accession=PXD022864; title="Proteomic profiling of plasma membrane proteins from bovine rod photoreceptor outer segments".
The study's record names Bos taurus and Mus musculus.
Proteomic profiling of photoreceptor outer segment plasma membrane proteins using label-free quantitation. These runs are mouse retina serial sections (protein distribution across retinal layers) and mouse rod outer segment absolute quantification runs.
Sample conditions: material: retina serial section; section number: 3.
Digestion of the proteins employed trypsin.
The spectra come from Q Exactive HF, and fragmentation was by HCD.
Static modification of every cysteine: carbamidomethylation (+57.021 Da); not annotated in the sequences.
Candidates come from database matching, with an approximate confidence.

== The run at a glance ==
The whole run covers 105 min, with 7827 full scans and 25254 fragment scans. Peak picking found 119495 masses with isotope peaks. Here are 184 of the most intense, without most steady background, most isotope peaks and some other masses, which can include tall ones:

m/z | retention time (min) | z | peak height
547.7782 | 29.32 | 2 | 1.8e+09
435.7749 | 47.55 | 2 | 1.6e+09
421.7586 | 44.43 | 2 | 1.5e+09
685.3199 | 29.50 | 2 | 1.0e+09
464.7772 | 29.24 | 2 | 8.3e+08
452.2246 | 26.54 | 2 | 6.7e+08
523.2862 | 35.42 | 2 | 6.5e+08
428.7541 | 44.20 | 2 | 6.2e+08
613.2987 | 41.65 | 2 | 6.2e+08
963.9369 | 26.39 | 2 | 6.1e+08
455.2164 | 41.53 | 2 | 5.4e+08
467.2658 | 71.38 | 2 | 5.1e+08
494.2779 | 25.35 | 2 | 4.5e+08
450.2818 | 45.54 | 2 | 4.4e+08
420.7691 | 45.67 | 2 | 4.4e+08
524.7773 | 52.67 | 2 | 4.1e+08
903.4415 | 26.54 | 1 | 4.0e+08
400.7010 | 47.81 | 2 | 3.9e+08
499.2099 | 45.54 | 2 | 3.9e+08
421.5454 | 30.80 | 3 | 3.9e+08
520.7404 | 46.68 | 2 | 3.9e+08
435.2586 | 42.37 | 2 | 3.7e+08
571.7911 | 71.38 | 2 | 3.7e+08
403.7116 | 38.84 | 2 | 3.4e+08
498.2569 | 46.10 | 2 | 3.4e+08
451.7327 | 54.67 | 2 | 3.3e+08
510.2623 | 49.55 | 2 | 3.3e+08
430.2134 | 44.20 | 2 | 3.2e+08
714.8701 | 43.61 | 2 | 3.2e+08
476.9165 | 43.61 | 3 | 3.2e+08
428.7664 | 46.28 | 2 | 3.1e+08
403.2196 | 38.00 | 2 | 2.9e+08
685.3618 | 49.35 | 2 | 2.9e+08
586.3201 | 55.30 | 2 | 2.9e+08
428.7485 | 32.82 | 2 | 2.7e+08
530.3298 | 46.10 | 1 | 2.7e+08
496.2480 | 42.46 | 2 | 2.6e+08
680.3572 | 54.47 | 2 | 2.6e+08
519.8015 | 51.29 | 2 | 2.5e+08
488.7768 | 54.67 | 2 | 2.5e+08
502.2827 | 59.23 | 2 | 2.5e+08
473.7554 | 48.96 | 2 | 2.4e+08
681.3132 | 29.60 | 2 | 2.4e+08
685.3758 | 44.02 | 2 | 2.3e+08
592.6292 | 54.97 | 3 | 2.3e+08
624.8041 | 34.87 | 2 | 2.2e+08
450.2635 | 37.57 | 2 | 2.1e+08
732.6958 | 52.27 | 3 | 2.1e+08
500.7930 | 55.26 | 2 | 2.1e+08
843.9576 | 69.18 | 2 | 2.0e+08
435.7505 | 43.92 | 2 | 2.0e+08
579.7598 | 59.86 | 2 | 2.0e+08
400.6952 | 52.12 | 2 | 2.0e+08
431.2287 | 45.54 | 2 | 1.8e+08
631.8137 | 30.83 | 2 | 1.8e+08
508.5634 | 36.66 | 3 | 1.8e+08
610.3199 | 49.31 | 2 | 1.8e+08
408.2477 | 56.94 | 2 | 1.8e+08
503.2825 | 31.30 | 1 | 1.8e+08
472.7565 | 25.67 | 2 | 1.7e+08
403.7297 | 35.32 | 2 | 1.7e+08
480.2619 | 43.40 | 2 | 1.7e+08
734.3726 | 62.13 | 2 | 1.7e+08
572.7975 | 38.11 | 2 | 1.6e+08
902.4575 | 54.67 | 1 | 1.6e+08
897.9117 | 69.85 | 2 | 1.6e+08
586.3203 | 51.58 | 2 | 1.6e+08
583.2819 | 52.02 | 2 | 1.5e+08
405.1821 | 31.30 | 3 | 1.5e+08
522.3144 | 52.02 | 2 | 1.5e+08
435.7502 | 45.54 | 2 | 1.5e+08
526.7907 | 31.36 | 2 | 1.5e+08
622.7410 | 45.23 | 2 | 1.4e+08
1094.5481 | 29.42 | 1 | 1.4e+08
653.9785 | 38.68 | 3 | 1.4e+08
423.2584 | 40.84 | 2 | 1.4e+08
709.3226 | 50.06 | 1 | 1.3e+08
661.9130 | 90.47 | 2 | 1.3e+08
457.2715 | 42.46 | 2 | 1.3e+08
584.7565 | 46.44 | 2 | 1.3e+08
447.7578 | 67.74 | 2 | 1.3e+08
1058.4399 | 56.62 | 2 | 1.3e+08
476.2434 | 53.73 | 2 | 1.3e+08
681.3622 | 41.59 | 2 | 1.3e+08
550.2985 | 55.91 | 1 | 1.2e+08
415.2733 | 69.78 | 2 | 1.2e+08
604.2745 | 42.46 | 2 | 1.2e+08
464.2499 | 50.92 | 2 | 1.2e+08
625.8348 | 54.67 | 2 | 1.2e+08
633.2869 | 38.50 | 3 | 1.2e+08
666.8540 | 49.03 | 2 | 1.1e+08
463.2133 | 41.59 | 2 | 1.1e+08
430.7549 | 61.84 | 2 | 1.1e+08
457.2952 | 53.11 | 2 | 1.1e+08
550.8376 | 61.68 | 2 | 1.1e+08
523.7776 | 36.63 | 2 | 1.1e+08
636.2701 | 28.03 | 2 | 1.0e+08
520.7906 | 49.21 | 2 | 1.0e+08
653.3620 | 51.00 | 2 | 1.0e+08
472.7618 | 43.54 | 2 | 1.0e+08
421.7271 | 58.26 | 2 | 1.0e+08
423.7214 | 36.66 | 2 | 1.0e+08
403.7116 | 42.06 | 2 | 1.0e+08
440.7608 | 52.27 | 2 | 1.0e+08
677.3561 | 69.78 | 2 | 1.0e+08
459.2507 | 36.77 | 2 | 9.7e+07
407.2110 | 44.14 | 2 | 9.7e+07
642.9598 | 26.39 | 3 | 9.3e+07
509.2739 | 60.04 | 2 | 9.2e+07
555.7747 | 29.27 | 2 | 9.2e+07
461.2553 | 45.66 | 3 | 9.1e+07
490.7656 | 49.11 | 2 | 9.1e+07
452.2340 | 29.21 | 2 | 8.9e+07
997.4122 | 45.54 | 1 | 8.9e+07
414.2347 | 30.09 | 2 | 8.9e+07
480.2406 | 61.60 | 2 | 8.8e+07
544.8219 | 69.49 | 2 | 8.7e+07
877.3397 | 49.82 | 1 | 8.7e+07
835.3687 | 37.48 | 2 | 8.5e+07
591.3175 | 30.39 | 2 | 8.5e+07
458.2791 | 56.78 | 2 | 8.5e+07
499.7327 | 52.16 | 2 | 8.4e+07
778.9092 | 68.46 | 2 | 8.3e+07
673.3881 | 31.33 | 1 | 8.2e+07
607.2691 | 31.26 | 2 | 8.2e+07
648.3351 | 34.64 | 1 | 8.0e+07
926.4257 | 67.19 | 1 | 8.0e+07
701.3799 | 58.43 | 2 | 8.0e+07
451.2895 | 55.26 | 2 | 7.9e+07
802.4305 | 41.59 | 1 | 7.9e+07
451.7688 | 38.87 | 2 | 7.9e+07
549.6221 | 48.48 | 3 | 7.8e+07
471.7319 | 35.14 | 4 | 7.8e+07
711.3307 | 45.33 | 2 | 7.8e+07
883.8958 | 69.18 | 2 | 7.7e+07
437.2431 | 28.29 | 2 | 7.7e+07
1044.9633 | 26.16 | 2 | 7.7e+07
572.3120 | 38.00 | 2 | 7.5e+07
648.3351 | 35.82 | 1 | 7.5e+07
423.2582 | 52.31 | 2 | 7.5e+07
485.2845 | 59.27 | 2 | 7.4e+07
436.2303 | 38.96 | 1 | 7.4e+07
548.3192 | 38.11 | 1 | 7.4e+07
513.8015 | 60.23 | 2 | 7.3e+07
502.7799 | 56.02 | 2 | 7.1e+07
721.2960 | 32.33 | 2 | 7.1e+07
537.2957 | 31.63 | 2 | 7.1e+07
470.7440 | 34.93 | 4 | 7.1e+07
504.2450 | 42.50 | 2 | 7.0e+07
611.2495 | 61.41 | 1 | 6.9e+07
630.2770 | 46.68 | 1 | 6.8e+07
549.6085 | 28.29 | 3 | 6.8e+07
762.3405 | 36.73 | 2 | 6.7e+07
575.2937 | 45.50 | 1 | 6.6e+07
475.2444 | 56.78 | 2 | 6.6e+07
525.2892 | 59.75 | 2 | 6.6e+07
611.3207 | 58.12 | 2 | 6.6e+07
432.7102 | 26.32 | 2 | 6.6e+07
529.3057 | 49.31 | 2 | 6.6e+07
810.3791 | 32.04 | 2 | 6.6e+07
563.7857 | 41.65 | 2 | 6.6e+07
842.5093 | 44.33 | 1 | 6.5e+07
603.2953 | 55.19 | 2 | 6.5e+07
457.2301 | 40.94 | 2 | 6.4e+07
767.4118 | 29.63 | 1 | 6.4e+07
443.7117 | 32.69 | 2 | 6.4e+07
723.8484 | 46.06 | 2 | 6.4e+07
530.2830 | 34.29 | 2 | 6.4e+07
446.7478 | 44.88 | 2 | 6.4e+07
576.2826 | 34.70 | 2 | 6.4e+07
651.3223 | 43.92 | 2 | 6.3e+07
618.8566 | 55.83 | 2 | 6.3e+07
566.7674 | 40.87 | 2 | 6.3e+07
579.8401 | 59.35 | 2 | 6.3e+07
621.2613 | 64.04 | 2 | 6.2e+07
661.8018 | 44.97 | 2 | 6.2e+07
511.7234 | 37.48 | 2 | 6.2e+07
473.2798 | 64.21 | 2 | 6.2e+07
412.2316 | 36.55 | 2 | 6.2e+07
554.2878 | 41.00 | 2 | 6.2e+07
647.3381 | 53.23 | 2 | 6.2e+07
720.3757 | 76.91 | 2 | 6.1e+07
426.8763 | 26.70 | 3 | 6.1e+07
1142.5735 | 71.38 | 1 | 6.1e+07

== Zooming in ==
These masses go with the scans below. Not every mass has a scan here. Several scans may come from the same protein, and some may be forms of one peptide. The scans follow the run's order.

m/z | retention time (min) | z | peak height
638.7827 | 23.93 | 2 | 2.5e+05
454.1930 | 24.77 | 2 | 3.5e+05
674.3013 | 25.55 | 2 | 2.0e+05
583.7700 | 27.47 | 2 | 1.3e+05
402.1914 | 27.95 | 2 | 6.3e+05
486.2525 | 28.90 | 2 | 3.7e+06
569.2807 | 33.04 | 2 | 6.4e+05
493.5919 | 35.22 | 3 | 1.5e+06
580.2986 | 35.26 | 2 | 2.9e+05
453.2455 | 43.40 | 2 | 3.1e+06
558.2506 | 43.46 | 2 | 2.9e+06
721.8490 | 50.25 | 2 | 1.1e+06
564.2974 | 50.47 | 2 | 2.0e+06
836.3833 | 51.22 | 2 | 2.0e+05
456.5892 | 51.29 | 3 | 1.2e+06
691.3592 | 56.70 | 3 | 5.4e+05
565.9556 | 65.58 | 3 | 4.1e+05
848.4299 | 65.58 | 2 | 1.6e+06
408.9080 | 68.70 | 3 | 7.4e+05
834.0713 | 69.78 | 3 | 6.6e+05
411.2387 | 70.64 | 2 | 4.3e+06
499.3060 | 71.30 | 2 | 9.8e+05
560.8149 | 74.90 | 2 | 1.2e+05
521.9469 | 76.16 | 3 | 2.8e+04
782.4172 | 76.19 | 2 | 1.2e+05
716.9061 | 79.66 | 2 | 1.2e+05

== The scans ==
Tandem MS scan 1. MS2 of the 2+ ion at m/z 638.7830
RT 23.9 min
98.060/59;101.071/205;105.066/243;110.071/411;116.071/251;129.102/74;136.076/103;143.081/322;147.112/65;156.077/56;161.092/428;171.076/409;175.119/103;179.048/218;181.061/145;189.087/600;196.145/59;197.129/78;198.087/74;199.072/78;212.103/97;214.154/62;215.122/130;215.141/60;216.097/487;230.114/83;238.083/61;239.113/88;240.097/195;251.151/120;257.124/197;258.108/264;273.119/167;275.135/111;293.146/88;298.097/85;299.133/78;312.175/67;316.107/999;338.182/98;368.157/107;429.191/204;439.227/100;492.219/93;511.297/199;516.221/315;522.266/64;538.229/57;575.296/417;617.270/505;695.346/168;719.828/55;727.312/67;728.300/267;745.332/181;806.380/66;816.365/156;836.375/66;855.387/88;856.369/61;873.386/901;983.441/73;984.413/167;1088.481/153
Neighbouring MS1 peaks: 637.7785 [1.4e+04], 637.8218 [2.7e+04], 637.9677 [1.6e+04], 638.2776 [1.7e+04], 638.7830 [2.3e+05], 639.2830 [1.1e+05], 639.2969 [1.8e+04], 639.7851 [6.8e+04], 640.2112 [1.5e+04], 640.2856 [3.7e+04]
Suggested sequence: STSQGAQTSLHC
Match confidence: near certain, 99%
From: Retinol dehydrogenase 12 (Rdh12, Q8BYK4)
Fragment assignments:
- 101.071: immonium Q
- 110.071: immonium H
- 161.092: a2
- 171.076: b2-H2O
- 179.048: y1
- 189.087: b2
- 198.087: SQ-H2O internal
- 212.103: QT-H2O internal
- 216.097: SQ internal
- 230.114: QT internal
- 251.151: LH internal
- 257.124: QGA internal
- 258.108: b3-H2O
- 273.119: SQG internal
- 298.097: y2-H2O
- 316.107: y2
- 338.182: SLH internal
- 429.191: y3
- 439.227: TSLH internal
- 492.219: y9-H2O++
- 516.221: y4
- 617.270: y5
- 727.312: y6-H2O
- 728.300: y6-NH3
- 745.332: y6
- 816.365: y7
- 873.386: y8
- 983.441: y9-H2O
- 984.413: y9-NH3
- 1088.481: y10

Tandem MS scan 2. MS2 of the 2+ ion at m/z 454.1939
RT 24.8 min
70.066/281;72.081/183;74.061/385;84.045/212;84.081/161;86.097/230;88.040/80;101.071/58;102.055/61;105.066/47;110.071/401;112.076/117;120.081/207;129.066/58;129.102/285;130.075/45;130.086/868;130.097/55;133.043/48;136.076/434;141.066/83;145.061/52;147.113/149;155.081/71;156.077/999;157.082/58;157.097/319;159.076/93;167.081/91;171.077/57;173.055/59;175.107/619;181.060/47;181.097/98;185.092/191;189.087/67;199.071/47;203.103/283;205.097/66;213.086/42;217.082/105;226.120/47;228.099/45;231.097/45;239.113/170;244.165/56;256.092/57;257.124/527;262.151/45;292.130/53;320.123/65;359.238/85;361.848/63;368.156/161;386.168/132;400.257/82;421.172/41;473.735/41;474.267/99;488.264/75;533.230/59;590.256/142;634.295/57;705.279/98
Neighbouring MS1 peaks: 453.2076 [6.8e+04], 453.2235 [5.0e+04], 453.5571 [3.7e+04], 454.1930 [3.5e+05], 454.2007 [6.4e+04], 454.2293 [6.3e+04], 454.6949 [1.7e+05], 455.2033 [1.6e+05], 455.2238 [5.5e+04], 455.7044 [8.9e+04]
Suggested sequence: TTDGFETH
Match confidence: near certain, 99%
From: Retinol dehydrogenase 12 (Rdh12, Q8BYK4)
Fragment assignments:
- 74.061: a1
- 84.045: immonium E-H2O
- 88.040: immonium D
- 102.055: immonium E
- 110.071: immonium H
- 120.081: immonium F
- 145.061: DG-CO internal
- 156.077: y1
- 173.055: DG internal
- 175.107: a2
- 185.092: b2-H2O
- 189.087: TD-CO internal
- 199.071: TD-H2O internal
- 203.103: b2
- 205.097: GF internal
- 213.086: ET-H2O internal
- 217.082: TD internal
- 231.097: ET internal
- 239.113: y2-H2O
- 257.124: y2
- 320.123: DGF internal
- 368.156: y3-H2O
- 386.168: y3
- 421.172: TDGF internal
- 533.230: y4
- 590.256: y5
- 705.279: y6

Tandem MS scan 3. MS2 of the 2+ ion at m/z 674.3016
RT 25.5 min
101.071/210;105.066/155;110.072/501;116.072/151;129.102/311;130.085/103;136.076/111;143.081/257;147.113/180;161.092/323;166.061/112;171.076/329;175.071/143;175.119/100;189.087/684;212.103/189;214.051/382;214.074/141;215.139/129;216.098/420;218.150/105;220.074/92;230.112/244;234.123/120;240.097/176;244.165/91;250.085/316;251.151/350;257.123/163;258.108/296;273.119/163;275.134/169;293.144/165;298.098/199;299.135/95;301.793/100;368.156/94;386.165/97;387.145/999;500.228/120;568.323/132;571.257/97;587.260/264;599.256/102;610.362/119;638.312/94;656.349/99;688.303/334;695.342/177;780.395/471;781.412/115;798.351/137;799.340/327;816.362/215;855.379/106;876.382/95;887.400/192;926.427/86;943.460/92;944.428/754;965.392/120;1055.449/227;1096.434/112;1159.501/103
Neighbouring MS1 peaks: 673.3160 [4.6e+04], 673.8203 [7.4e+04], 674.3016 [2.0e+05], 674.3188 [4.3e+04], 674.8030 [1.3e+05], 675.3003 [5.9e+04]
Relative to scan 1, this peptide measures about 71.04 Da heavier. Recurring here: scan 1's b2. Shifted by that mass: scan 1's y1 to 250.085 (y2 here), y2 to 387.145 (y3 here), y3 to 500.228 (y4 here), y4 to 587.260 (y5 here), y5 to 688.303 (y6 here).
Suggested sequence: STSQGAQTSLHCA
Match confidence: near certain, 99%
From: Retinol dehydrogenase 12 (Rdh12, Q8BYK4)
Fragment assignments:
- 101.071: immonium Q
- 110.072: immonium H
- 161.092: a2
- 171.076: b2-H2O
- 189.087: b2
- 212.103: QT-H2O internal
- 216.098: SQ internal
- 230.112: QT internal
- 250.085: y2
- 251.151: LH internal
- 257.123: QGA internal
- 258.108: b3-H2O
- 273.119: SQG internal
- 298.098: HC internal
- 386.165: b4-H2O
- 387.145: y3
- 500.228: y4
- 571.257: y11-H2O++
- 587.260: y5
- 688.303: y6
- 798.351: y7-H2O
- 799.340: y7-NH3
- 816.362: y7
- 887.400: y8
- 926.427: y9-H2O
- 943.460: b10-H2O
- 944.428: y9
- 1055.449: y10-NH3
- 1159.501: y11

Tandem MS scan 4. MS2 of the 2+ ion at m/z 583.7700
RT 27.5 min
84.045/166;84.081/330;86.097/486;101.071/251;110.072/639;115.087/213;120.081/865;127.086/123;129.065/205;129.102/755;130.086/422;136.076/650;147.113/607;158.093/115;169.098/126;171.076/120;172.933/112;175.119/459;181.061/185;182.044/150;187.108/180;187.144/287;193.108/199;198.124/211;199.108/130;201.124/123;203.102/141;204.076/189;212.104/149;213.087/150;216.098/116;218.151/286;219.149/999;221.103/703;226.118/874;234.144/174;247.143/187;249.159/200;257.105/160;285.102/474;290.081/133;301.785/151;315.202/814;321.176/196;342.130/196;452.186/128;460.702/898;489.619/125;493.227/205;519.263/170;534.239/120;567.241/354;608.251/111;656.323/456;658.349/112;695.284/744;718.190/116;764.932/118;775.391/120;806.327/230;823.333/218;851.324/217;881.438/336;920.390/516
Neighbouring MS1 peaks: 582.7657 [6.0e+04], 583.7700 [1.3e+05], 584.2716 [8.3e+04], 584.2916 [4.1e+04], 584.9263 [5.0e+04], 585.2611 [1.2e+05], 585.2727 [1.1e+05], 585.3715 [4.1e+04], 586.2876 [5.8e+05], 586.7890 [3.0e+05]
Suggested sequence: VFPQSDGDSSK
Match confidence: near certain, 99%
From: Heat shock 70 kDa protein 4L (Hspa4l, P48722)
Fragment assignments:
- 84.045: immonium Q-NH3
- 84.081: immonium K-NH3
- 101.071: immonium Q
- 120.081: immonium F
- 129.102: y1-H2O
- 130.086: y1-NH3
- 147.113: y1
- 219.149: a2
- 234.144: y2
- 247.143: b2
- 321.176: y3
- 452.186: y9-NH3++
- 460.702: y9++
- 493.227: y5
- 534.239: y10++
- 608.251: y6
- 695.284: y7
- 806.327: y8-NH3
- 823.333: y8
- 920.390: y9

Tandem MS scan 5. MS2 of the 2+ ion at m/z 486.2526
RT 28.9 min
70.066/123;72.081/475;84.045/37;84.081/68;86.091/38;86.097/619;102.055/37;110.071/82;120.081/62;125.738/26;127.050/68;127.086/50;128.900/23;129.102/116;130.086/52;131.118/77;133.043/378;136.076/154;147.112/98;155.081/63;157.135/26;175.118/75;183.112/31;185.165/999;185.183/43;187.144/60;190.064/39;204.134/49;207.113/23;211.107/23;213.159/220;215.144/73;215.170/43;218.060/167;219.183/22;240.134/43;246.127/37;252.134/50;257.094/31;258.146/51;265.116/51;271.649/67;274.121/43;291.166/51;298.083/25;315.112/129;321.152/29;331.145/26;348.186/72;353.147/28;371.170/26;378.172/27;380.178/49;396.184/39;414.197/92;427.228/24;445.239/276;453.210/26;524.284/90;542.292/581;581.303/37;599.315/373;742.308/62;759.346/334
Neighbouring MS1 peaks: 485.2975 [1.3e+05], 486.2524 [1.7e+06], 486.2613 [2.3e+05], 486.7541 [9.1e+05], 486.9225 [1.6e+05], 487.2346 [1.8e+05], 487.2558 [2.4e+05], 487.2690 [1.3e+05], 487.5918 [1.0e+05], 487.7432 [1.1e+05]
Suggested sequence: VLCGPPGSGK
Match confidence: near certain, 99%
From: Cytoplasmic dynein 1 heavy chain 1 (Dync1h1, Q9JHU4)
Fragment assignments:
- 70.066: immonium P
- 72.081: immonium V
- 84.081: immonium K-NH3
- 86.097: immonium L/I
- 127.086: GP-CO internal
- 129.102: y1-H2O
- 130.086: y1-NH3
- 133.043: immonium C(cam)
- 147.112: y1
- 155.081: GP internal
- 185.165: a2
- 190.064: CG-CO internal
- 204.134: y2
- 213.159: b2
- 218.060: CG internal
- 246.127: LC-CO internal
- 252.134: GPP internal
- 271.649: y6++
- 274.121: LC internal
- 291.166: y3
- 315.112: CGP internal
- 331.145: LCG internal
- 348.186: y4
- 371.170: y8-H2O++
- 380.178: y8++
- 396.184: PPGSG internal
- 427.228: y5-H2O
- 445.239: y5
- 524.284: y6-H2O
- 542.292: y6
- 581.303: y7-H2O
- 599.315: y7
- 759.346: y8

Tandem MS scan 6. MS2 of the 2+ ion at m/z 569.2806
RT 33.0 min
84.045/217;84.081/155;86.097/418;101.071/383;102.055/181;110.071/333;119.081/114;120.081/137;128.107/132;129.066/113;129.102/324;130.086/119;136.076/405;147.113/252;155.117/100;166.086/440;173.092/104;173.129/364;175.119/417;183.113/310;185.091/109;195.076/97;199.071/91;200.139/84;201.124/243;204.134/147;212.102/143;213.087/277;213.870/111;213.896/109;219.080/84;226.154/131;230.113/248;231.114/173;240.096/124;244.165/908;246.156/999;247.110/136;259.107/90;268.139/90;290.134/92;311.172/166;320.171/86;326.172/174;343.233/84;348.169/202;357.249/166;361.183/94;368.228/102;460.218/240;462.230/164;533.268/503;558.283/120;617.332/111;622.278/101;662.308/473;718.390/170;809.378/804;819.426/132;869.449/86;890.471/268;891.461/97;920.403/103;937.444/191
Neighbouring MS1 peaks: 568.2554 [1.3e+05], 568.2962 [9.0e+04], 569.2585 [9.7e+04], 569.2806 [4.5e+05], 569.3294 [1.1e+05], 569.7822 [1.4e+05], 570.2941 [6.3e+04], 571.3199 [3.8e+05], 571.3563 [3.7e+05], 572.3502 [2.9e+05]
Suggested sequence: VTQFEATDAR
Match confidence: near certain, 99%
From: Puromycin-sensitive aminopeptidase (Npepps, Q11011)
Fragment assignments:
- 84.045: immonium E-H2O
- 101.071: immonium Q
- 102.055: immonium E
- 120.081: immonium F
- 173.129: a2
- 175.119: y1
- 183.113: b2-H2O
- 201.124: b2
- 246.156: y2
- 311.172: b3-H2O
- 361.183: y3
- 460.218: y8-H2O++
- 462.230: y4
- 533.268: y5
- 662.308: y6
- 809.378: y7
- 920.403: y8-NH3
- 937.444: y8

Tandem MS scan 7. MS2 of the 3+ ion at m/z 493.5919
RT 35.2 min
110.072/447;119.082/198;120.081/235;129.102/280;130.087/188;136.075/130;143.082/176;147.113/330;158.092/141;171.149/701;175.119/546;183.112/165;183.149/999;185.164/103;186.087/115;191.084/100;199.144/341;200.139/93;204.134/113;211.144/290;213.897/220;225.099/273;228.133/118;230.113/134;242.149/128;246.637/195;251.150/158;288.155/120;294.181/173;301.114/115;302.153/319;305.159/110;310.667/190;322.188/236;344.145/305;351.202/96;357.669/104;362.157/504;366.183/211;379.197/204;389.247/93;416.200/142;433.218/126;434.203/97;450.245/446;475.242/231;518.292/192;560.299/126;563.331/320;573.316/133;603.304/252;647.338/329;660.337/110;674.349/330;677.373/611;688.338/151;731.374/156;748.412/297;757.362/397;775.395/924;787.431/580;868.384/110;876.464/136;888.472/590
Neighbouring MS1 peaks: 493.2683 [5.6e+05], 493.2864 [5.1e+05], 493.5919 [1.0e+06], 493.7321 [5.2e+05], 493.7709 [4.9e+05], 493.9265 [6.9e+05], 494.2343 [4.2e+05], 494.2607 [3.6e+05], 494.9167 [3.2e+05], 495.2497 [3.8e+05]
Suggested sequence: SHHLQQANIQFR
Match confidence: near certain, 99%
From: Cytoplasmic dynein 1 heavy chain 1 (Dync1h1, Q9JHU4)
Fragment assignments:
- 110.072: immonium H
- 120.081: immonium F
- 158.092: y1-NH3
- 175.119: y1
- 225.099: b2
- 302.153: b5++
- 305.159: y2-NH3
- 322.188: y2
- 344.145: b3-H2O
- 357.669: b6-NH3++
- 362.157: b3
- 366.183: b6++
- 433.218: y3-NH3
- 450.245: y3
- 475.242: b4
- 563.331: y4
- 603.304: b5
- 677.373: y5
- 748.412: y6
- 876.464: y7

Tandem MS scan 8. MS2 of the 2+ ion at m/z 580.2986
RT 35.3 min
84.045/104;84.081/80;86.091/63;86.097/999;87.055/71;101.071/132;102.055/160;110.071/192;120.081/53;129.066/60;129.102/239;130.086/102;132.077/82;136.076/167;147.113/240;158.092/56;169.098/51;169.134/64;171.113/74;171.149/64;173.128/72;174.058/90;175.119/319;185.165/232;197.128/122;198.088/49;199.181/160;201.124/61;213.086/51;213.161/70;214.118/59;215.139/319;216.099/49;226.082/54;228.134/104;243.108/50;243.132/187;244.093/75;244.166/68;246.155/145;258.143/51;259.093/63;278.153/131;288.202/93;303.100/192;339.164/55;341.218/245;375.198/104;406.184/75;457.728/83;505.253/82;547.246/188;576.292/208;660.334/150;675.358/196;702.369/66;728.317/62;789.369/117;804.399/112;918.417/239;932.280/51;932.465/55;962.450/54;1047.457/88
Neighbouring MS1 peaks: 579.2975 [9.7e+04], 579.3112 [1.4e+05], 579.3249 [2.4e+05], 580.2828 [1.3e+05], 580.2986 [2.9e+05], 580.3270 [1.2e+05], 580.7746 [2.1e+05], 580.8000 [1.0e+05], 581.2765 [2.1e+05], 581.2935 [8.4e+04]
Suggested sequence: LNQEVAVCAR
Match confidence: near certain, 99%
From: Cytochrome c oxidase assembly protein COX18, mitochondrial (Cox18, Q8VC74)
Fragment assignments:
- 84.045: immonium E-H2O
- 86.097: immonium L/I
- 87.055: immonium N
- 101.071: immonium Q
- 102.055: immonium E
- 158.092: y1-NH3
- 175.119: y1
- 228.134: b2
- 246.155: y2
- 339.164: b3-NH3
- 406.184: y3
- 457.728: y8-H2O++
- 505.253: y4
- 576.292: y5
- 675.358: y6
- 804.399: y7
- 932.465: y8
Another precursor seems to contribute: IEEELGDEAR (2+, m/z 580.77): b2 243.132, y3 375.198, y5 547.246, y7 789.369, y8 918.417, y9 1047.457

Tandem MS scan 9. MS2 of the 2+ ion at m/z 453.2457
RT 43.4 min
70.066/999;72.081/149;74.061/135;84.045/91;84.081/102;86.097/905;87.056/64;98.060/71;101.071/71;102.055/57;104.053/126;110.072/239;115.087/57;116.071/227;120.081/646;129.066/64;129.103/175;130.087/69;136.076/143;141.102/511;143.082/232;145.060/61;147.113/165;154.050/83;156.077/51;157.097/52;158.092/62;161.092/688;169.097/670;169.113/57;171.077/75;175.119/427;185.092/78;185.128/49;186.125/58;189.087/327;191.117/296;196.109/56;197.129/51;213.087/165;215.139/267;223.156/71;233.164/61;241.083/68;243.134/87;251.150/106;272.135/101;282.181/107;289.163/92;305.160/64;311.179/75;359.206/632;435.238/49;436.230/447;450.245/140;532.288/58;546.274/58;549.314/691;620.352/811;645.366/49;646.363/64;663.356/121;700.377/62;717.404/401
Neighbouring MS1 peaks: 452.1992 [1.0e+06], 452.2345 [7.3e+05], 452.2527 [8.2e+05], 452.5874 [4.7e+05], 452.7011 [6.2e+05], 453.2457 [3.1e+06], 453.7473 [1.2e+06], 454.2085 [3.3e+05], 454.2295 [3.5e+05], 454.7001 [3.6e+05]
Suggested sequence: TSPALFNR
Match confidence: near certain, 99%
From: Cytoplasmic dynein 1 heavy chain 1 (Dync1h1, Q9JHU4)
Fragment assignments:
- 70.066: immonium P
- 74.061: a1
- 86.097: immonium L/I
- 87.056: immonium N
- 120.081: immonium F
- 141.102: PA-CO internal
- 157.097: SP-CO internal
- 158.092: y1-NH3
- 161.092: a2
- 169.097: PA internal
- 171.077: b2-H2O
- 175.119: y1
- 185.092: SP internal
- 185.128: AL internal
- 189.087: b2
- 272.135: y2-NH3
- 282.181: PAL internal
- 289.163: y2
- 359.206: y6++
- 436.230: y3
- 532.288: y4-NH3
- 549.314: y4
- 620.352: y5
- 700.377: y6-NH3
- 717.404: y6

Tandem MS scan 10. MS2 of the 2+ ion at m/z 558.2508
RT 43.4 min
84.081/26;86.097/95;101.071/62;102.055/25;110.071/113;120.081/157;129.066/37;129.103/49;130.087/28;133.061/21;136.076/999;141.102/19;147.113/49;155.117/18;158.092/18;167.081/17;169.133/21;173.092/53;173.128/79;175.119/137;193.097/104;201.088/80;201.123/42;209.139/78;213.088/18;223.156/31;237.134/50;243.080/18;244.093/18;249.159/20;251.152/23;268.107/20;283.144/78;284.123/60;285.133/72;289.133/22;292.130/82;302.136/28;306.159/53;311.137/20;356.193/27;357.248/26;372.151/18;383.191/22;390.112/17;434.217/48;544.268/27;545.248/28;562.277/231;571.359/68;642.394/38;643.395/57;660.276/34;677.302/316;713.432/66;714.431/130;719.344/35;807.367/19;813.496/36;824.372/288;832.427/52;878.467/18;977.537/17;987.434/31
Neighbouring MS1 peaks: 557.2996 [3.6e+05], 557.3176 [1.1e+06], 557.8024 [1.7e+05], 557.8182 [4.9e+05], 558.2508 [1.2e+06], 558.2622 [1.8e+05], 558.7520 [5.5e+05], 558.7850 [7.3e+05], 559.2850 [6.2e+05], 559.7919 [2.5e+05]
Suggested sequence: AGYFDQQMR
Match confidence: near certain, 99%
From: Cytoplasmic dynein 1 heavy chain 1 (Dync1h1, Q9JHU4)
Fragment assignments:
- 101.071: a2
- 120.081: immonium F
- 129.066: b2
- 136.076: immonium Y
- 158.092: y1-NH3
- 175.119: y1
- 244.093: DQ internal
- 283.144: YF-CO internal
- 289.133: y2-NH3
- 292.130: b3
- 306.159: y2
- 311.137: YF internal
- 372.151: DQQ internal
- 434.217: y3
- 544.268: y4-H2O
- 545.248: y4-NH3
- 562.277: y4
- 660.276: y5-NH3
- 677.302: y5
- 824.372: y6
- 987.434: y7

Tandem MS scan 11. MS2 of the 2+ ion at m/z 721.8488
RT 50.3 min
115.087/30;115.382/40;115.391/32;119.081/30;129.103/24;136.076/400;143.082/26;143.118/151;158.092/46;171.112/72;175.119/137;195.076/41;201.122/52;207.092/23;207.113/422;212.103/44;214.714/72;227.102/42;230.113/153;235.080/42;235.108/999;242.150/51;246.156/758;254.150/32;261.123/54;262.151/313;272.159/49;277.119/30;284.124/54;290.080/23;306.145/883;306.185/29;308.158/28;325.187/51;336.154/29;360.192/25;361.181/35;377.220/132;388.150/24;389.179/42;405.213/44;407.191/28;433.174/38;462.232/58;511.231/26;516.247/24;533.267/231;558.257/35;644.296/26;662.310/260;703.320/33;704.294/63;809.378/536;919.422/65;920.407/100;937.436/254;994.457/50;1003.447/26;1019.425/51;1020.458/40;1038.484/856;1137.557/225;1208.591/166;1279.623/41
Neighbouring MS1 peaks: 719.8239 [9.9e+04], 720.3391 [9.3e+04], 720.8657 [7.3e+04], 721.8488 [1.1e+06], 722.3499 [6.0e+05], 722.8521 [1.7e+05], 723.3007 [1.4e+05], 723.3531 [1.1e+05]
Compared with scan 6, this peptide measures about 305.14 Da heavier. The peaks in common include that scan's y1, y2, y3, y4, y5, y6, y7 and y8.
Suggested sequence: YAAVTQFEATDAR
Match confidence: near certain, 99%
From: Puromycin-sensitive aminopeptidase (Npepps, Q11011)
Fragment assignments:
- 115.087: AA-CO internal
- 136.076: immonium Y
- 143.082: AA internal
- 143.118: AV-CO internal
- 158.092: y1-NH3
- 171.112: AV internal
- 175.119: y1
- 201.122: VT internal
- 207.113: a2
- 212.103: TQ-H2O internal
- 230.113: TQ internal
- 235.108: b2
- 242.150: AAV internal
- 246.156: y2
- 254.150: AVT-H2O internal
- 272.159: AVT internal
- 277.119: FE internal
- 306.145: b3
- 361.181: y3
- 377.220: a4
- 405.213: b4
- 462.232: y4
- 511.231: y9-NH3++
- 533.267: y5
- 644.296: y6-H2O
- 662.310: y6
- 809.378: y7
- 919.422: y8-H2O
- 920.407: y8-NH3
- 937.436: y8
- 1038.484: y9
- 1137.557: y10
- 1208.591: y11
- 1279.623: y12

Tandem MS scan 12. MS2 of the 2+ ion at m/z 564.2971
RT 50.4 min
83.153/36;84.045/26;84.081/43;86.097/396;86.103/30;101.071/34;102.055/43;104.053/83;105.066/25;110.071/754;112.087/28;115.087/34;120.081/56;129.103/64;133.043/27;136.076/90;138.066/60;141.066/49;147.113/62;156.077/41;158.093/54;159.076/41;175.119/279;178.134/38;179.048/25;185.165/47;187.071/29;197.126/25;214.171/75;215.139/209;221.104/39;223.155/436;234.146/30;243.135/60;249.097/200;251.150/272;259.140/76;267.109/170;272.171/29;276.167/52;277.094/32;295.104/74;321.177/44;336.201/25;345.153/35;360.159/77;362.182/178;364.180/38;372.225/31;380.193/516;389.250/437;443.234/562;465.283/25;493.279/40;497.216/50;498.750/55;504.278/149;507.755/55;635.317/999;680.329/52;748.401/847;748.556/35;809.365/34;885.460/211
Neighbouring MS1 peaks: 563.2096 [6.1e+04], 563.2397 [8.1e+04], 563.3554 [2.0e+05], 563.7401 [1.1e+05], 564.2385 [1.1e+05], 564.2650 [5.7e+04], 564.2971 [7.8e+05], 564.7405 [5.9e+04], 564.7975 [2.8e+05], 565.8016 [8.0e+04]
Suggested sequence: LEHIMDLTR
Match confidence: near certain, 99%
From: Cytoplasmic dynein 1 heavy chain 1 (Dync1h1, Q9JHU4)
Fragment assignments:
- 84.045: immonium E-H2O
- 86.097: immonium L/I
- 102.055: immonium E
- 104.053: immonium M
- 110.071: immonium H
- 112.087: immonium R-NH3
- 158.093: y1-NH3
- 175.119: y1
- 215.139: a2
- 223.155: HI-CO internal
- 243.135: b2
- 249.097: EH-H2O internal
- 251.150: HI internal
- 259.140: y2-NH3
- 267.109: EH internal
- 276.167: y2
- 360.159: IMD internal
- 362.182: b3-H2O
- 372.225: y3-NH3
- 380.193: b3
- 389.250: y3
- 443.234: y7++
- 465.283: a4
- 493.279: b4
- 497.216: HIMD internal
- 498.750: y8-H2O++
- 504.278: y4
- 507.755: y8++
- 635.317: y5
- 748.401: y6
- 885.460: y7

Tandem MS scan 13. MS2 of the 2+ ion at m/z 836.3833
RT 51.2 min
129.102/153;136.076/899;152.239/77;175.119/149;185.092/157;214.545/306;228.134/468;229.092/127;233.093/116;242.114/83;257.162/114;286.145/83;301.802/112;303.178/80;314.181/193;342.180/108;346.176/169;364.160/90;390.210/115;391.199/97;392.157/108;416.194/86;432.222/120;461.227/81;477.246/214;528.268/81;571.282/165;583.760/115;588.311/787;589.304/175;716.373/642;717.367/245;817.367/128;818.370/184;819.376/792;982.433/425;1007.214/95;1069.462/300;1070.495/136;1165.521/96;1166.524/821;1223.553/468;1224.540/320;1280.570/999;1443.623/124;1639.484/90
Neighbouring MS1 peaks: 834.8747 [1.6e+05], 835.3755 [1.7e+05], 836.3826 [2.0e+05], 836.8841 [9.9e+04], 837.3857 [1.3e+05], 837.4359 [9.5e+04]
Suggested sequence: no peptide assigned

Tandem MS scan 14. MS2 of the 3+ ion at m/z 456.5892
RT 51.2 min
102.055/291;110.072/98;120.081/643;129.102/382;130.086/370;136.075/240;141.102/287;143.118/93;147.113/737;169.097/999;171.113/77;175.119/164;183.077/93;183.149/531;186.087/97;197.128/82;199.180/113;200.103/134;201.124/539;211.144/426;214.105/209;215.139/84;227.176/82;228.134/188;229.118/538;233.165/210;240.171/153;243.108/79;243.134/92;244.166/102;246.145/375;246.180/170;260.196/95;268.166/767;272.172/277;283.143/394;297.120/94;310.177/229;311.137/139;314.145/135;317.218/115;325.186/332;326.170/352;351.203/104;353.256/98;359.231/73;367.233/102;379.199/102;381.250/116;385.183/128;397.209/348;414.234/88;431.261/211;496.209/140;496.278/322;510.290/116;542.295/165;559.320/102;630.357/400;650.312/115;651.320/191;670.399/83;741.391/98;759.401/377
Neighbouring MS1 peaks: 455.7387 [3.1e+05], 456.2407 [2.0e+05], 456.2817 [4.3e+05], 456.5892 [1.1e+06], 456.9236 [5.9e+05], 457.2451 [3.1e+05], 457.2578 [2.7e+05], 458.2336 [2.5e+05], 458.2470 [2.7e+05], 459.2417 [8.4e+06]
Suggested sequence: VEPAVIEAQNAVK
Match confidence: near certain, 99%
From: Cytoplasmic dynein 1 heavy chain 1 (Dync1h1, Q9JHU4)
Fragment assignments:
- 102.055: immonium E
- 129.102: y1-H2O
- 130.086: y1-NH3
- 147.113: y1
- 201.124: a2
- 229.118: b2
- 246.180: y2
- 268.166: PAV internal
- 314.145: AQN internal
- 317.218: y3
- 326.170: b3
- 379.199: b4-H2O
- 381.250: PAVI internal
- 385.183: AQNA internal
- 397.209: b4
- 414.234: y4-NH3
- 431.261: y4
- 496.278: b5
- 510.290: PAVIE internal
- 542.295: y5-NH3
- 559.320: y5
- 630.357: y6
- 741.391: y7-H2O
- 759.401: y7

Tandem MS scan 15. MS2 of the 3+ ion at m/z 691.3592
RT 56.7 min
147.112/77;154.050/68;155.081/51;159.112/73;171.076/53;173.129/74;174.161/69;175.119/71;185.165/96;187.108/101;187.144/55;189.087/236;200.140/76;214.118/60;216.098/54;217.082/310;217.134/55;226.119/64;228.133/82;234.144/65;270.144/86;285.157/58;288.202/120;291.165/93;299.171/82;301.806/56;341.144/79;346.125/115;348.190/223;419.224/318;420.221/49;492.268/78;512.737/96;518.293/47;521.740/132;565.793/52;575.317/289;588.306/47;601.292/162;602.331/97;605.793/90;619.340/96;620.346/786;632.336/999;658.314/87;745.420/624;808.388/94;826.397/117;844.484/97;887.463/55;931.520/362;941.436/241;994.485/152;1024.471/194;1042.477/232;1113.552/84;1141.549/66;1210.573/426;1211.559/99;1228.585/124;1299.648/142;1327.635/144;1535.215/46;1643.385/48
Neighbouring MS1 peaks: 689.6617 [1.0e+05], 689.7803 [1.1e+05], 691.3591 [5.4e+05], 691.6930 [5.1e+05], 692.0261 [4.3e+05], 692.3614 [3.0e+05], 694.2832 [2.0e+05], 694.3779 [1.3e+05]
Suggested sequence: SEEVRPQDTVSVIGGVAGGSK
Match confidence: near certain, 99%
From: Puromycin-sensitive aminopeptidase (Npepps, Q11011)
Fragment assignments:
- 147.112: y1
- 159.112: VS-CO internal
- 187.108: VS internal
- 189.087: a2
- 214.118: GGV internal
- 217.082: b2
- 226.119: PQ internal
- 228.133: IGG internal
- 234.144: y2
- 285.157: GGVA internal
- 291.165: y3
- 341.144: PQD internal
- 346.125: b3
- 348.190: y4
- 419.224: y5
- 512.737: b9-H2O++
- 518.293: y6
- 521.740: b9++
- 575.317: y7
- 601.292: b5
- 605.793: b11-H2O++
- 632.336: y8
- 745.420: y9
- 808.388: b7-H2O
- 826.397: b7
- 844.484: y10
- 931.520: y11
- 941.436: b8
- 1024.471: b9-H2O
- 1042.477: b9
- 1113.552: a10
- 1141.549: b10
- 1210.573: b11-H2O
- 1211.559: b11-NH3
- 1228.585: b11
- 1299.648: a12
- 1327.635: b12

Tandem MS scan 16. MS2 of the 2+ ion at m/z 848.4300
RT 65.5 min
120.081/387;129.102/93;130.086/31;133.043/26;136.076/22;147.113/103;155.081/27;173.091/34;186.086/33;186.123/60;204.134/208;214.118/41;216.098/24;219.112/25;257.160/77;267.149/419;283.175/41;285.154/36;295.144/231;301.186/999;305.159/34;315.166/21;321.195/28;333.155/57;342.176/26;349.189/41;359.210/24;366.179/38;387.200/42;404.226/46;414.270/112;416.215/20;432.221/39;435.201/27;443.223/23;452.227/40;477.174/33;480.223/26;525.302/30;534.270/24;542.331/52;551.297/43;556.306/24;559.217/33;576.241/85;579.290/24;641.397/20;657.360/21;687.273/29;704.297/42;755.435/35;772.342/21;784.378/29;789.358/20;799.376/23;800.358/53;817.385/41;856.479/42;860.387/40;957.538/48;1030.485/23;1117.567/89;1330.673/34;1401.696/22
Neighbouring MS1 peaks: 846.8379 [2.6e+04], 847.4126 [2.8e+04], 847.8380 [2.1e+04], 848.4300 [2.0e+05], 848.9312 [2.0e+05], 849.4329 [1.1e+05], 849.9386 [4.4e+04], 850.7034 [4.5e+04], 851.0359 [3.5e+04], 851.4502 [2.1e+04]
Suggested sequence: FFAGGVCTTNVQIPGK
Match confidence: near certain, 99%
From: Retinol dehydrogenase 12 (Rdh12, Q8BYK4)
Fragment assignments:
- 120.081: immonium F
- 129.102: y1-H2O
- 130.086: y1-NH3
- 133.043: immonium C(cam)
- 147.113: y1
- 155.081: PG internal
- 186.086: AGG internal
- 186.123: y2-H2O
- 204.134: y2
- 214.118: NV internal
- 216.098: TN internal
- 219.112: FA internal
- 267.149: a2
- 283.175: y3-H2O
- 285.154: AGGV internal
- 295.144: b2
- 301.186: y3
- 315.166: TNV internal
- 333.155: FAGG internal
- 342.176: NVQ internal
- 366.179: b3
- 414.270: y4
- 416.215: TTNV internal
- 443.223: TNVQ internal
- 452.227: a5
- 477.174: CTTN internal
- 480.223: b5
- 525.302: y5-NH3
- 542.331: y5
- 551.297: a6
- 579.290: b6
- 641.397: y6
- 755.435: y7
- 856.479: y8
- 957.538: y9
- 1117.567: y10
- 1330.673: y13

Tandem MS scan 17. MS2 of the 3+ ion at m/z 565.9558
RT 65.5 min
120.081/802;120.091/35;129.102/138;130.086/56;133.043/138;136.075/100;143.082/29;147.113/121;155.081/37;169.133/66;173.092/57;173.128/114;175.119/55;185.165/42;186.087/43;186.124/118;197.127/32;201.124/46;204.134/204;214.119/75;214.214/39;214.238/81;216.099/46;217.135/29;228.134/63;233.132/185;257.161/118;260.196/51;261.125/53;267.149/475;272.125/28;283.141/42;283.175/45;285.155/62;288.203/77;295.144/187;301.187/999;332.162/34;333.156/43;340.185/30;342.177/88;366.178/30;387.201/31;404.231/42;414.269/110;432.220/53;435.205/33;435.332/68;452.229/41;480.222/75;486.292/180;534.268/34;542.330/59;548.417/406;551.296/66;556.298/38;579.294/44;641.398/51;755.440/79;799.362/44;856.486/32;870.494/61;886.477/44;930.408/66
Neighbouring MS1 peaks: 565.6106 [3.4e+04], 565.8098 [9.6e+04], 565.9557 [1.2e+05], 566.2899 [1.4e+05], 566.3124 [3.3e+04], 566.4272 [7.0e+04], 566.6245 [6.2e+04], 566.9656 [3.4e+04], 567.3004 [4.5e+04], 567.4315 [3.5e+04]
Same neutral mass as scan 16, in a different charge state and at about the same time. Recurring here: scan 16's y1, y2, y3, y4, y5, y6, y7 and y8.
Suggested sequence: FFAGGVCTTNVQIPGK
Match confidence: near certain, 99%
From: Retinol dehydrogenase 12 (Rdh12, Q8BYK4)
Fragment assignments:
- 120.081: immonium F
- 129.102: y1-H2O
- 130.086: y1-NH3
- 133.043: immonium C(cam)
- 147.113: y1
- 155.081: PG internal
- 186.087: AGG internal
- 186.124: y2-H2O
- 204.134: y2
- 214.119: NV internal
- 216.099: TN internal
- 228.134: VQ internal
- 267.149: a2
- 283.175: y3-H2O
- 285.155: AGGV internal
- 295.144: b2
- 301.187: y3
- 333.156: FAGG internal
- 342.177: NVQ internal
- 366.178: b3
- 414.269: y4
- 452.229: a5
- 480.222: b5
- 542.330: y5
- 551.296: a6
- 579.294: b6
- 641.398: y6
- 755.440: y7
- 856.486: y8

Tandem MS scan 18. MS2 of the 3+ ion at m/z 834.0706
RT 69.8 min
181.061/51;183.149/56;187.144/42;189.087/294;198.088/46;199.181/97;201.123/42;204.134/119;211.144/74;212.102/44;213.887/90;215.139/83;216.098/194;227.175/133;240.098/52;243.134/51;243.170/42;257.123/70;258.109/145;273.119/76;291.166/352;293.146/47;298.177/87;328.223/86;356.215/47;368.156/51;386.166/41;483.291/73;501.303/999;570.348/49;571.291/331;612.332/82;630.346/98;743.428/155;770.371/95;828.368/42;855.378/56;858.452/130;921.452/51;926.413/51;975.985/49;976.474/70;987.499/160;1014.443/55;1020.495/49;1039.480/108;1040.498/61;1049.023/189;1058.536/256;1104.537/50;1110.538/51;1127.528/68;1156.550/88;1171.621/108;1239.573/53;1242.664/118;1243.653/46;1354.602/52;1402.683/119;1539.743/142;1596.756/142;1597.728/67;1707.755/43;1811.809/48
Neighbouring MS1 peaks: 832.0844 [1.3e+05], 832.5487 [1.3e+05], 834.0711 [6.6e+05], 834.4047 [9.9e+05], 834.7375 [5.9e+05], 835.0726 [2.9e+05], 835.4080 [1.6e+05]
Relative to scan 3, the neutral mass is about 1152.60 Da heavier. Recurring here: that scan's b2. Shifted by that mass: scan 3's y2 to 1402.683 (y13 here), y3 to 1539.743 (y14 here).
Suggested sequence: STSQGAQTSLHCALAEDLEPLSGK
Match confidence: near certain, 99%
From: Retinol dehydrogenase 12 (Rdh12, Q8BYK4)
Fragment assignments:
- 183.149: PL-CO internal
- 189.087: b2
- 198.088: SQ-H2O internal
- 201.123: SL internal
- 204.134: y2
- 211.144: PL internal
- 215.139: LE-CO internal
- 216.098: SQ internal
- 243.134: LE internal
- 257.123: QGA internal
- 258.109: b3-H2O
- 273.119: SQG internal
- 291.166: y3
- 298.177: PLS internal
- 386.166: b4-H2O
- 483.291: y5-H2O
- 501.303: y5
- 612.332: y6-H2O
- 630.346: y6
- 743.428: y7
- 770.371: y14++
- 858.452: y8
- 975.985: y18-H2O++
- 976.474: y18-NH3++
- 987.499: y9
- 1020.495: y19++
- 1040.498: y20-NH3++
- 1049.023: y20++
- 1058.536: y10
- 1104.537: y21-NH3++
- 1156.550: y22++
- 1171.621: y11
- 1242.664: y12
- 1402.683: y13
- 1539.743: y14

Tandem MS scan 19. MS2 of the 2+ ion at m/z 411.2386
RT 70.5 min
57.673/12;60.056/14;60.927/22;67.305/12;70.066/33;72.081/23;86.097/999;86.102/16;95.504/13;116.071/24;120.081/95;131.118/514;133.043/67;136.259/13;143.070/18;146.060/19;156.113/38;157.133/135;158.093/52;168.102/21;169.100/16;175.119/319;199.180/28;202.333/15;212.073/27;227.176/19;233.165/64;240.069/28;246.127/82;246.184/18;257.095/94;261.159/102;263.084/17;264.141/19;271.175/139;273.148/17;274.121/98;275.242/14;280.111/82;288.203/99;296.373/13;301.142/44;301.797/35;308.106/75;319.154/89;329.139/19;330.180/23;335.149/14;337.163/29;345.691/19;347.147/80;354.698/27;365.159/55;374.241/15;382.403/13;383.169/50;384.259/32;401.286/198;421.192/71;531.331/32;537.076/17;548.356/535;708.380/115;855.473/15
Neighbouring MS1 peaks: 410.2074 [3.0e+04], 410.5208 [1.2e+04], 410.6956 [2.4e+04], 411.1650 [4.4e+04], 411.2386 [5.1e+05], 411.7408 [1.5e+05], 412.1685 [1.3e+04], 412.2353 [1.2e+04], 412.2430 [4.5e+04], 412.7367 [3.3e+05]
Suggested sequence: MAAFLLR
Match confidence: very likely, 85%
From: Succinate dehydrogenase cytochrome b560 subunit, mitochondrial (Sdhc, Q9CZB0)
Fragment assignments:
- 86.097: immonium L/I
- 120.081: immonium F
- 158.093: y1-NH3
- 175.119: y1
- 199.180: LL-CO internal
- 227.176: LL internal
- 233.165: FL-CO internal
- 246.127: a3
- 261.159: FL internal
- 271.175: y2-NH3
- 274.121: b3
- 288.203: y2
- 374.241: FLL internal
- 384.259: y3-NH3
- 401.286: y3
- 421.192: b4
- 531.331: y4-NH3
- 548.356: y4

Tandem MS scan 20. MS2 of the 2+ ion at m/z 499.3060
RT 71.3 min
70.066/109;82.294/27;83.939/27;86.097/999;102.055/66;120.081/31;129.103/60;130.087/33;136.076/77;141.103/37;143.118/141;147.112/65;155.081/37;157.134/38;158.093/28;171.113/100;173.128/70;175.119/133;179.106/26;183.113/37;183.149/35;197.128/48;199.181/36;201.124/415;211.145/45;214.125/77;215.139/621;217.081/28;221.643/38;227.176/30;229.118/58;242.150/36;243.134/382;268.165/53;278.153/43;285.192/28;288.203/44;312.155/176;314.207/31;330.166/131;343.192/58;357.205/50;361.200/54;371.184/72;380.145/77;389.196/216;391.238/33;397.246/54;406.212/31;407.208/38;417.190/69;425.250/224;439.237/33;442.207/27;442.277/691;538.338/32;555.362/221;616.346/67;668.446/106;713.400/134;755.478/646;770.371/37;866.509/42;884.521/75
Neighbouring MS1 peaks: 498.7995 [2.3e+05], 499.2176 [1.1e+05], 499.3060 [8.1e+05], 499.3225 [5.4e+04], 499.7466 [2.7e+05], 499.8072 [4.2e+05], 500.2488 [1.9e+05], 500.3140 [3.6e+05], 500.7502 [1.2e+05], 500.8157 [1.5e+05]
Suggested sequence: LESLLPGIR
Match confidence: near certain, 99%
From: Puromycin-sensitive aminopeptidase (Npepps, Q11011)
Fragment assignments:
- 70.066: immonium P
- 86.097: immonium L/I
- 102.055: immonium E
- 143.118: GI-CO internal
- 155.081: PG internal
- 158.093: y1-NH3
- 171.113: GI internal
- 173.128: SL-CO internal
- 175.119: y1
- 183.113: SL-H2O internal
- 183.149: LP-CO internal
- 199.181: LL-CO internal
- 201.124: SL internal
- 211.145: LP internal
- 215.139: a2
- 217.081: ES internal
- 221.643: y4++
- 227.176: LL internal
- 243.134: b2
- 268.165: LPG internal
- 288.203: y2
- 312.155: b3-H2O
- 314.207: SLL internal
- 330.166: b3
- 425.250: y4-NH3
- 442.277: y4
- 538.338: y5-NH3
- 555.362: y5
- 668.446: y6
- 755.478: y7
- 866.509: y8-H2O
- 884.521: y8

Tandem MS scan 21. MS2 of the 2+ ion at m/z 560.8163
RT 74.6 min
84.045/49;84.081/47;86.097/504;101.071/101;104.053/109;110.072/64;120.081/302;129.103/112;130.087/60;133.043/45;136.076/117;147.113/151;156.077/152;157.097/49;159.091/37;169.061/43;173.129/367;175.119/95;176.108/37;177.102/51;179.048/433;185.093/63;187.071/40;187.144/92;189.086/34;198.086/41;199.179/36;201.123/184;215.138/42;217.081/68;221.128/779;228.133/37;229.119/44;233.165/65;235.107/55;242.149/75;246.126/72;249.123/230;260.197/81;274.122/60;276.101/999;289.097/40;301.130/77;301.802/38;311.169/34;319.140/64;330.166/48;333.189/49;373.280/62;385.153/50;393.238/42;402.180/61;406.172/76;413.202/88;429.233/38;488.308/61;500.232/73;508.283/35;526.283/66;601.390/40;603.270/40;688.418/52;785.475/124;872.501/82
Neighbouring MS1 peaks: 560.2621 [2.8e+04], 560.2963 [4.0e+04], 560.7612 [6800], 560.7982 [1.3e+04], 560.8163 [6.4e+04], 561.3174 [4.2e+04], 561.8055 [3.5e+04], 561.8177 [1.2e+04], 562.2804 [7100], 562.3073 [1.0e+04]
Suggested sequence: TFSPSIDILK
Match confidence: near certain, 99%
From: Threonine synthase-like 1 (Thnsl1, Q8BH55)
Fragment assignments:
- 84.081: immonium K-NH3
- 86.097: immonium L/I
- 120.081: immonium F
- 129.103: y1-H2O
- 130.087: y1-NH3
- 147.113: y1
- 221.128: a2
- 249.123: b2
- 260.197: y2
- 373.280: y3
- 393.238: y7++
- 413.202: PSID internal
- 429.233: SIDI internal
- 488.308: y4
- 526.283: PSIDI internal
- 601.390: y5
- 688.418: y6
- 785.475: y7
- 872.501: y8

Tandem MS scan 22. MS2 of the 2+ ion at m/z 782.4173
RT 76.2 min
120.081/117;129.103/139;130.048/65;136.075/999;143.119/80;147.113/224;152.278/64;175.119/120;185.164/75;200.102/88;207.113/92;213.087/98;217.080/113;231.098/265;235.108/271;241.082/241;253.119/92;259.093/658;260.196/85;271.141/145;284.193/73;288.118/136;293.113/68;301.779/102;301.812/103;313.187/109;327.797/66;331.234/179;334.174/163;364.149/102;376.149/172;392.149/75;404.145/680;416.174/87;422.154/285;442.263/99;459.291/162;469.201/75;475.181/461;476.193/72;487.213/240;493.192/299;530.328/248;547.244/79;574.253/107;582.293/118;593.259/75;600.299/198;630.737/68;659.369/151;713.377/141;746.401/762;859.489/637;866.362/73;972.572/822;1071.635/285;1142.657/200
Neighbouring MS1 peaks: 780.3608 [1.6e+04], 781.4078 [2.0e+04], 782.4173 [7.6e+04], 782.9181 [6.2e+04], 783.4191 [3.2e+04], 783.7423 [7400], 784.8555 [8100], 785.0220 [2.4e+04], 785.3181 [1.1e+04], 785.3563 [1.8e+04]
Suggested sequence: EEYAVLISEAQAIK
Match confidence: near certain, 99%
From: Cytoplasmic dynein 1 heavy chain 1 (Dync1h1, Q9JHU4)
Fragment assignments:
- 129.103: y1-H2O
- 136.075: immonium Y
- 147.113: y1
- 200.102: AQ internal
- 207.113: YA-CO internal
- 217.080: SE internal
- 231.098: a2
- 235.108: YA internal
- 241.082: b2-H2O
- 259.093: b2
- 260.196: y2
- 271.141: AQA internal
- 284.193: AVL internal
- 288.118: SEA internal
- 293.113: EY internal
- 313.187: QAI internal
- 331.234: y3
- 334.174: YAV internal
- 364.149: EYA internal
- 404.145: b3-H2O
- 416.174: SEAQ internal
- 422.154: b3
- 442.263: y4-NH3
- 459.291: y4
- 475.181: b4-H2O
- 493.192: b4
- 530.328: y5
- 574.253: b5-H2O
- 659.369: y6
- 746.401: y7
- 859.489: y8
- 972.572: y9
- 1071.635: y10

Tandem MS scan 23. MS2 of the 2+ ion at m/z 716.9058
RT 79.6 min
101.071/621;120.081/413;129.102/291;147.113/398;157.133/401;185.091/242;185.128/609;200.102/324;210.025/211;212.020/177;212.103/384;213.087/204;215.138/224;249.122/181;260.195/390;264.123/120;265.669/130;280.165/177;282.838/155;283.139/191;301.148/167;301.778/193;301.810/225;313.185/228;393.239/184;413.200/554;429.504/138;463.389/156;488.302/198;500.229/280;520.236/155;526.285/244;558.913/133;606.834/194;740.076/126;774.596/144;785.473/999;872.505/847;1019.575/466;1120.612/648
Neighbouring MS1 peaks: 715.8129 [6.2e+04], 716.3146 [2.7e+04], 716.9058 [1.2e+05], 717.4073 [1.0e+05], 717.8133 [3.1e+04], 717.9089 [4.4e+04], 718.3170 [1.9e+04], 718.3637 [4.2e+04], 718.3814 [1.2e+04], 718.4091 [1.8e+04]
Relative to scan 21, the neutral mass is about 312.18 Da heavier. The peaks in common include that scan's y1, y2, y4, y7, y7++ and y8.
Suggested sequence: LAQTFSPSIDILK
Match confidence: near certain, 99%
From: Threonine synthase-like 1 (Thnsl1, Q8BH55)
Fragment assignments:
- 101.071: immonium Q
- 120.081: immonium F
- 129.102: y1-H2O
- 147.113: y1
- 157.133: a2
- 185.091: SP internal
- 185.128: b2
- 200.102: AQ internal
- 249.122: TF internal
- 260.195: y2
- 283.139: AQT-H2O internal
- 301.148: AQT internal
- 313.185: b3
- 393.239: y7++
- 413.200: PSID internal
- 488.302: y4
- 526.285: PSIDI internal
- 785.473: y7
- 872.505: y8
- 1019.575: y9
- 1120.612: y10

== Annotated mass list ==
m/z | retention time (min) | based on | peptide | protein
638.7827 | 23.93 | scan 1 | STSQGAQTSLHC | Rdh12
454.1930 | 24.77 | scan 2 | TTDGFETH | Rdh12
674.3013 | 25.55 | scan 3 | STSQGAQTSLHCA | Rdh12
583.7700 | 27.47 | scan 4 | VFPQSDGDSSK | Hspa4l
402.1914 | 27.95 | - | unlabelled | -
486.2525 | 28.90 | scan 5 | VLCGPPGSGK | Dync1h1
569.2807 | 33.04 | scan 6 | VTQFEATDAR | Npepps
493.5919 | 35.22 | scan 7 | SHHLQQANIQFR | Dync1h1
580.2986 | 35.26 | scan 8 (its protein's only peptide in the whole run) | LNQEVAVCAR | Cox18 (rests on one peptide)
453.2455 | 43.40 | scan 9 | TSPALFNR | Dync1h1
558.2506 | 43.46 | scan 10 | AGYFDQQMR | Dync1h1
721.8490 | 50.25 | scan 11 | YAAVTQFEATDAR | Npepps
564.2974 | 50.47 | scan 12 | LEHIMDLTR | Dync1h1
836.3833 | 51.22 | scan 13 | unlabelled | -
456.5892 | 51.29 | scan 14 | VEPAVIEAQNAVK | Dync1h1
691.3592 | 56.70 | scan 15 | SEEVRPQDTVSVIGGVAGGSK | Npepps
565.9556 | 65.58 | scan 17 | FFAGGVCTTNVQIPGK | Rdh12
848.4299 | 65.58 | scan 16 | FFAGGVCTTNVQIPGK | Rdh12
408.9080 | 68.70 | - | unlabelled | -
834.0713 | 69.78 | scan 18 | STSQGAQTSLHCALAEDLEPLSGK | Rdh12
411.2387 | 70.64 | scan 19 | MAAFLLR | Sdhc
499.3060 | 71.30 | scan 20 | LESLLPGIR | Npepps
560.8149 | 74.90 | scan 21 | TFSPSIDILK | Thnsl1
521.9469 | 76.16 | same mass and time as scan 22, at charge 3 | EEYAVLISEAQAIK | Dync1h1
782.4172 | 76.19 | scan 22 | EEYAVLISEAQAIK | Dync1h1
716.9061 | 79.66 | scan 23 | LAQTFSPSIDILK | Thnsl1

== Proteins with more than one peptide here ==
- Scans 1, 2, 3, 16, 17 and 18: 5 peptides of Retinol dehydrogenase 12 (Rdh12, Q8BYK4). These scans cover residues 25-40, 136-143 and 257-280 of its 316 residues.
- Scans 5, 7, 9, 10, 12, 14 and 22: 7 peptides of Cytoplasmic dynein 1 heavy chain 1 (Dync1h1, Q9JHU4). These scans cover residues 2441-2449, 2590-2599, 3079-3086, 3283-3295, 3447-3460, 3515-3523 and 3531-3542 of its 4644 residues.
- Scans 6, 11, 15 and 20: 4 peptides of Puromycin-sensitive aminopeptidase (Npepps, Q11011). These scans cover residues 174-186, 599-607 and 802-822 of its 920 residues.
- Scans 21 and 23: 2 peptides of Threonine synthase-like 1 (Thnsl1, Q8BH55). These scans cover residues 556-568 of its 747 residues.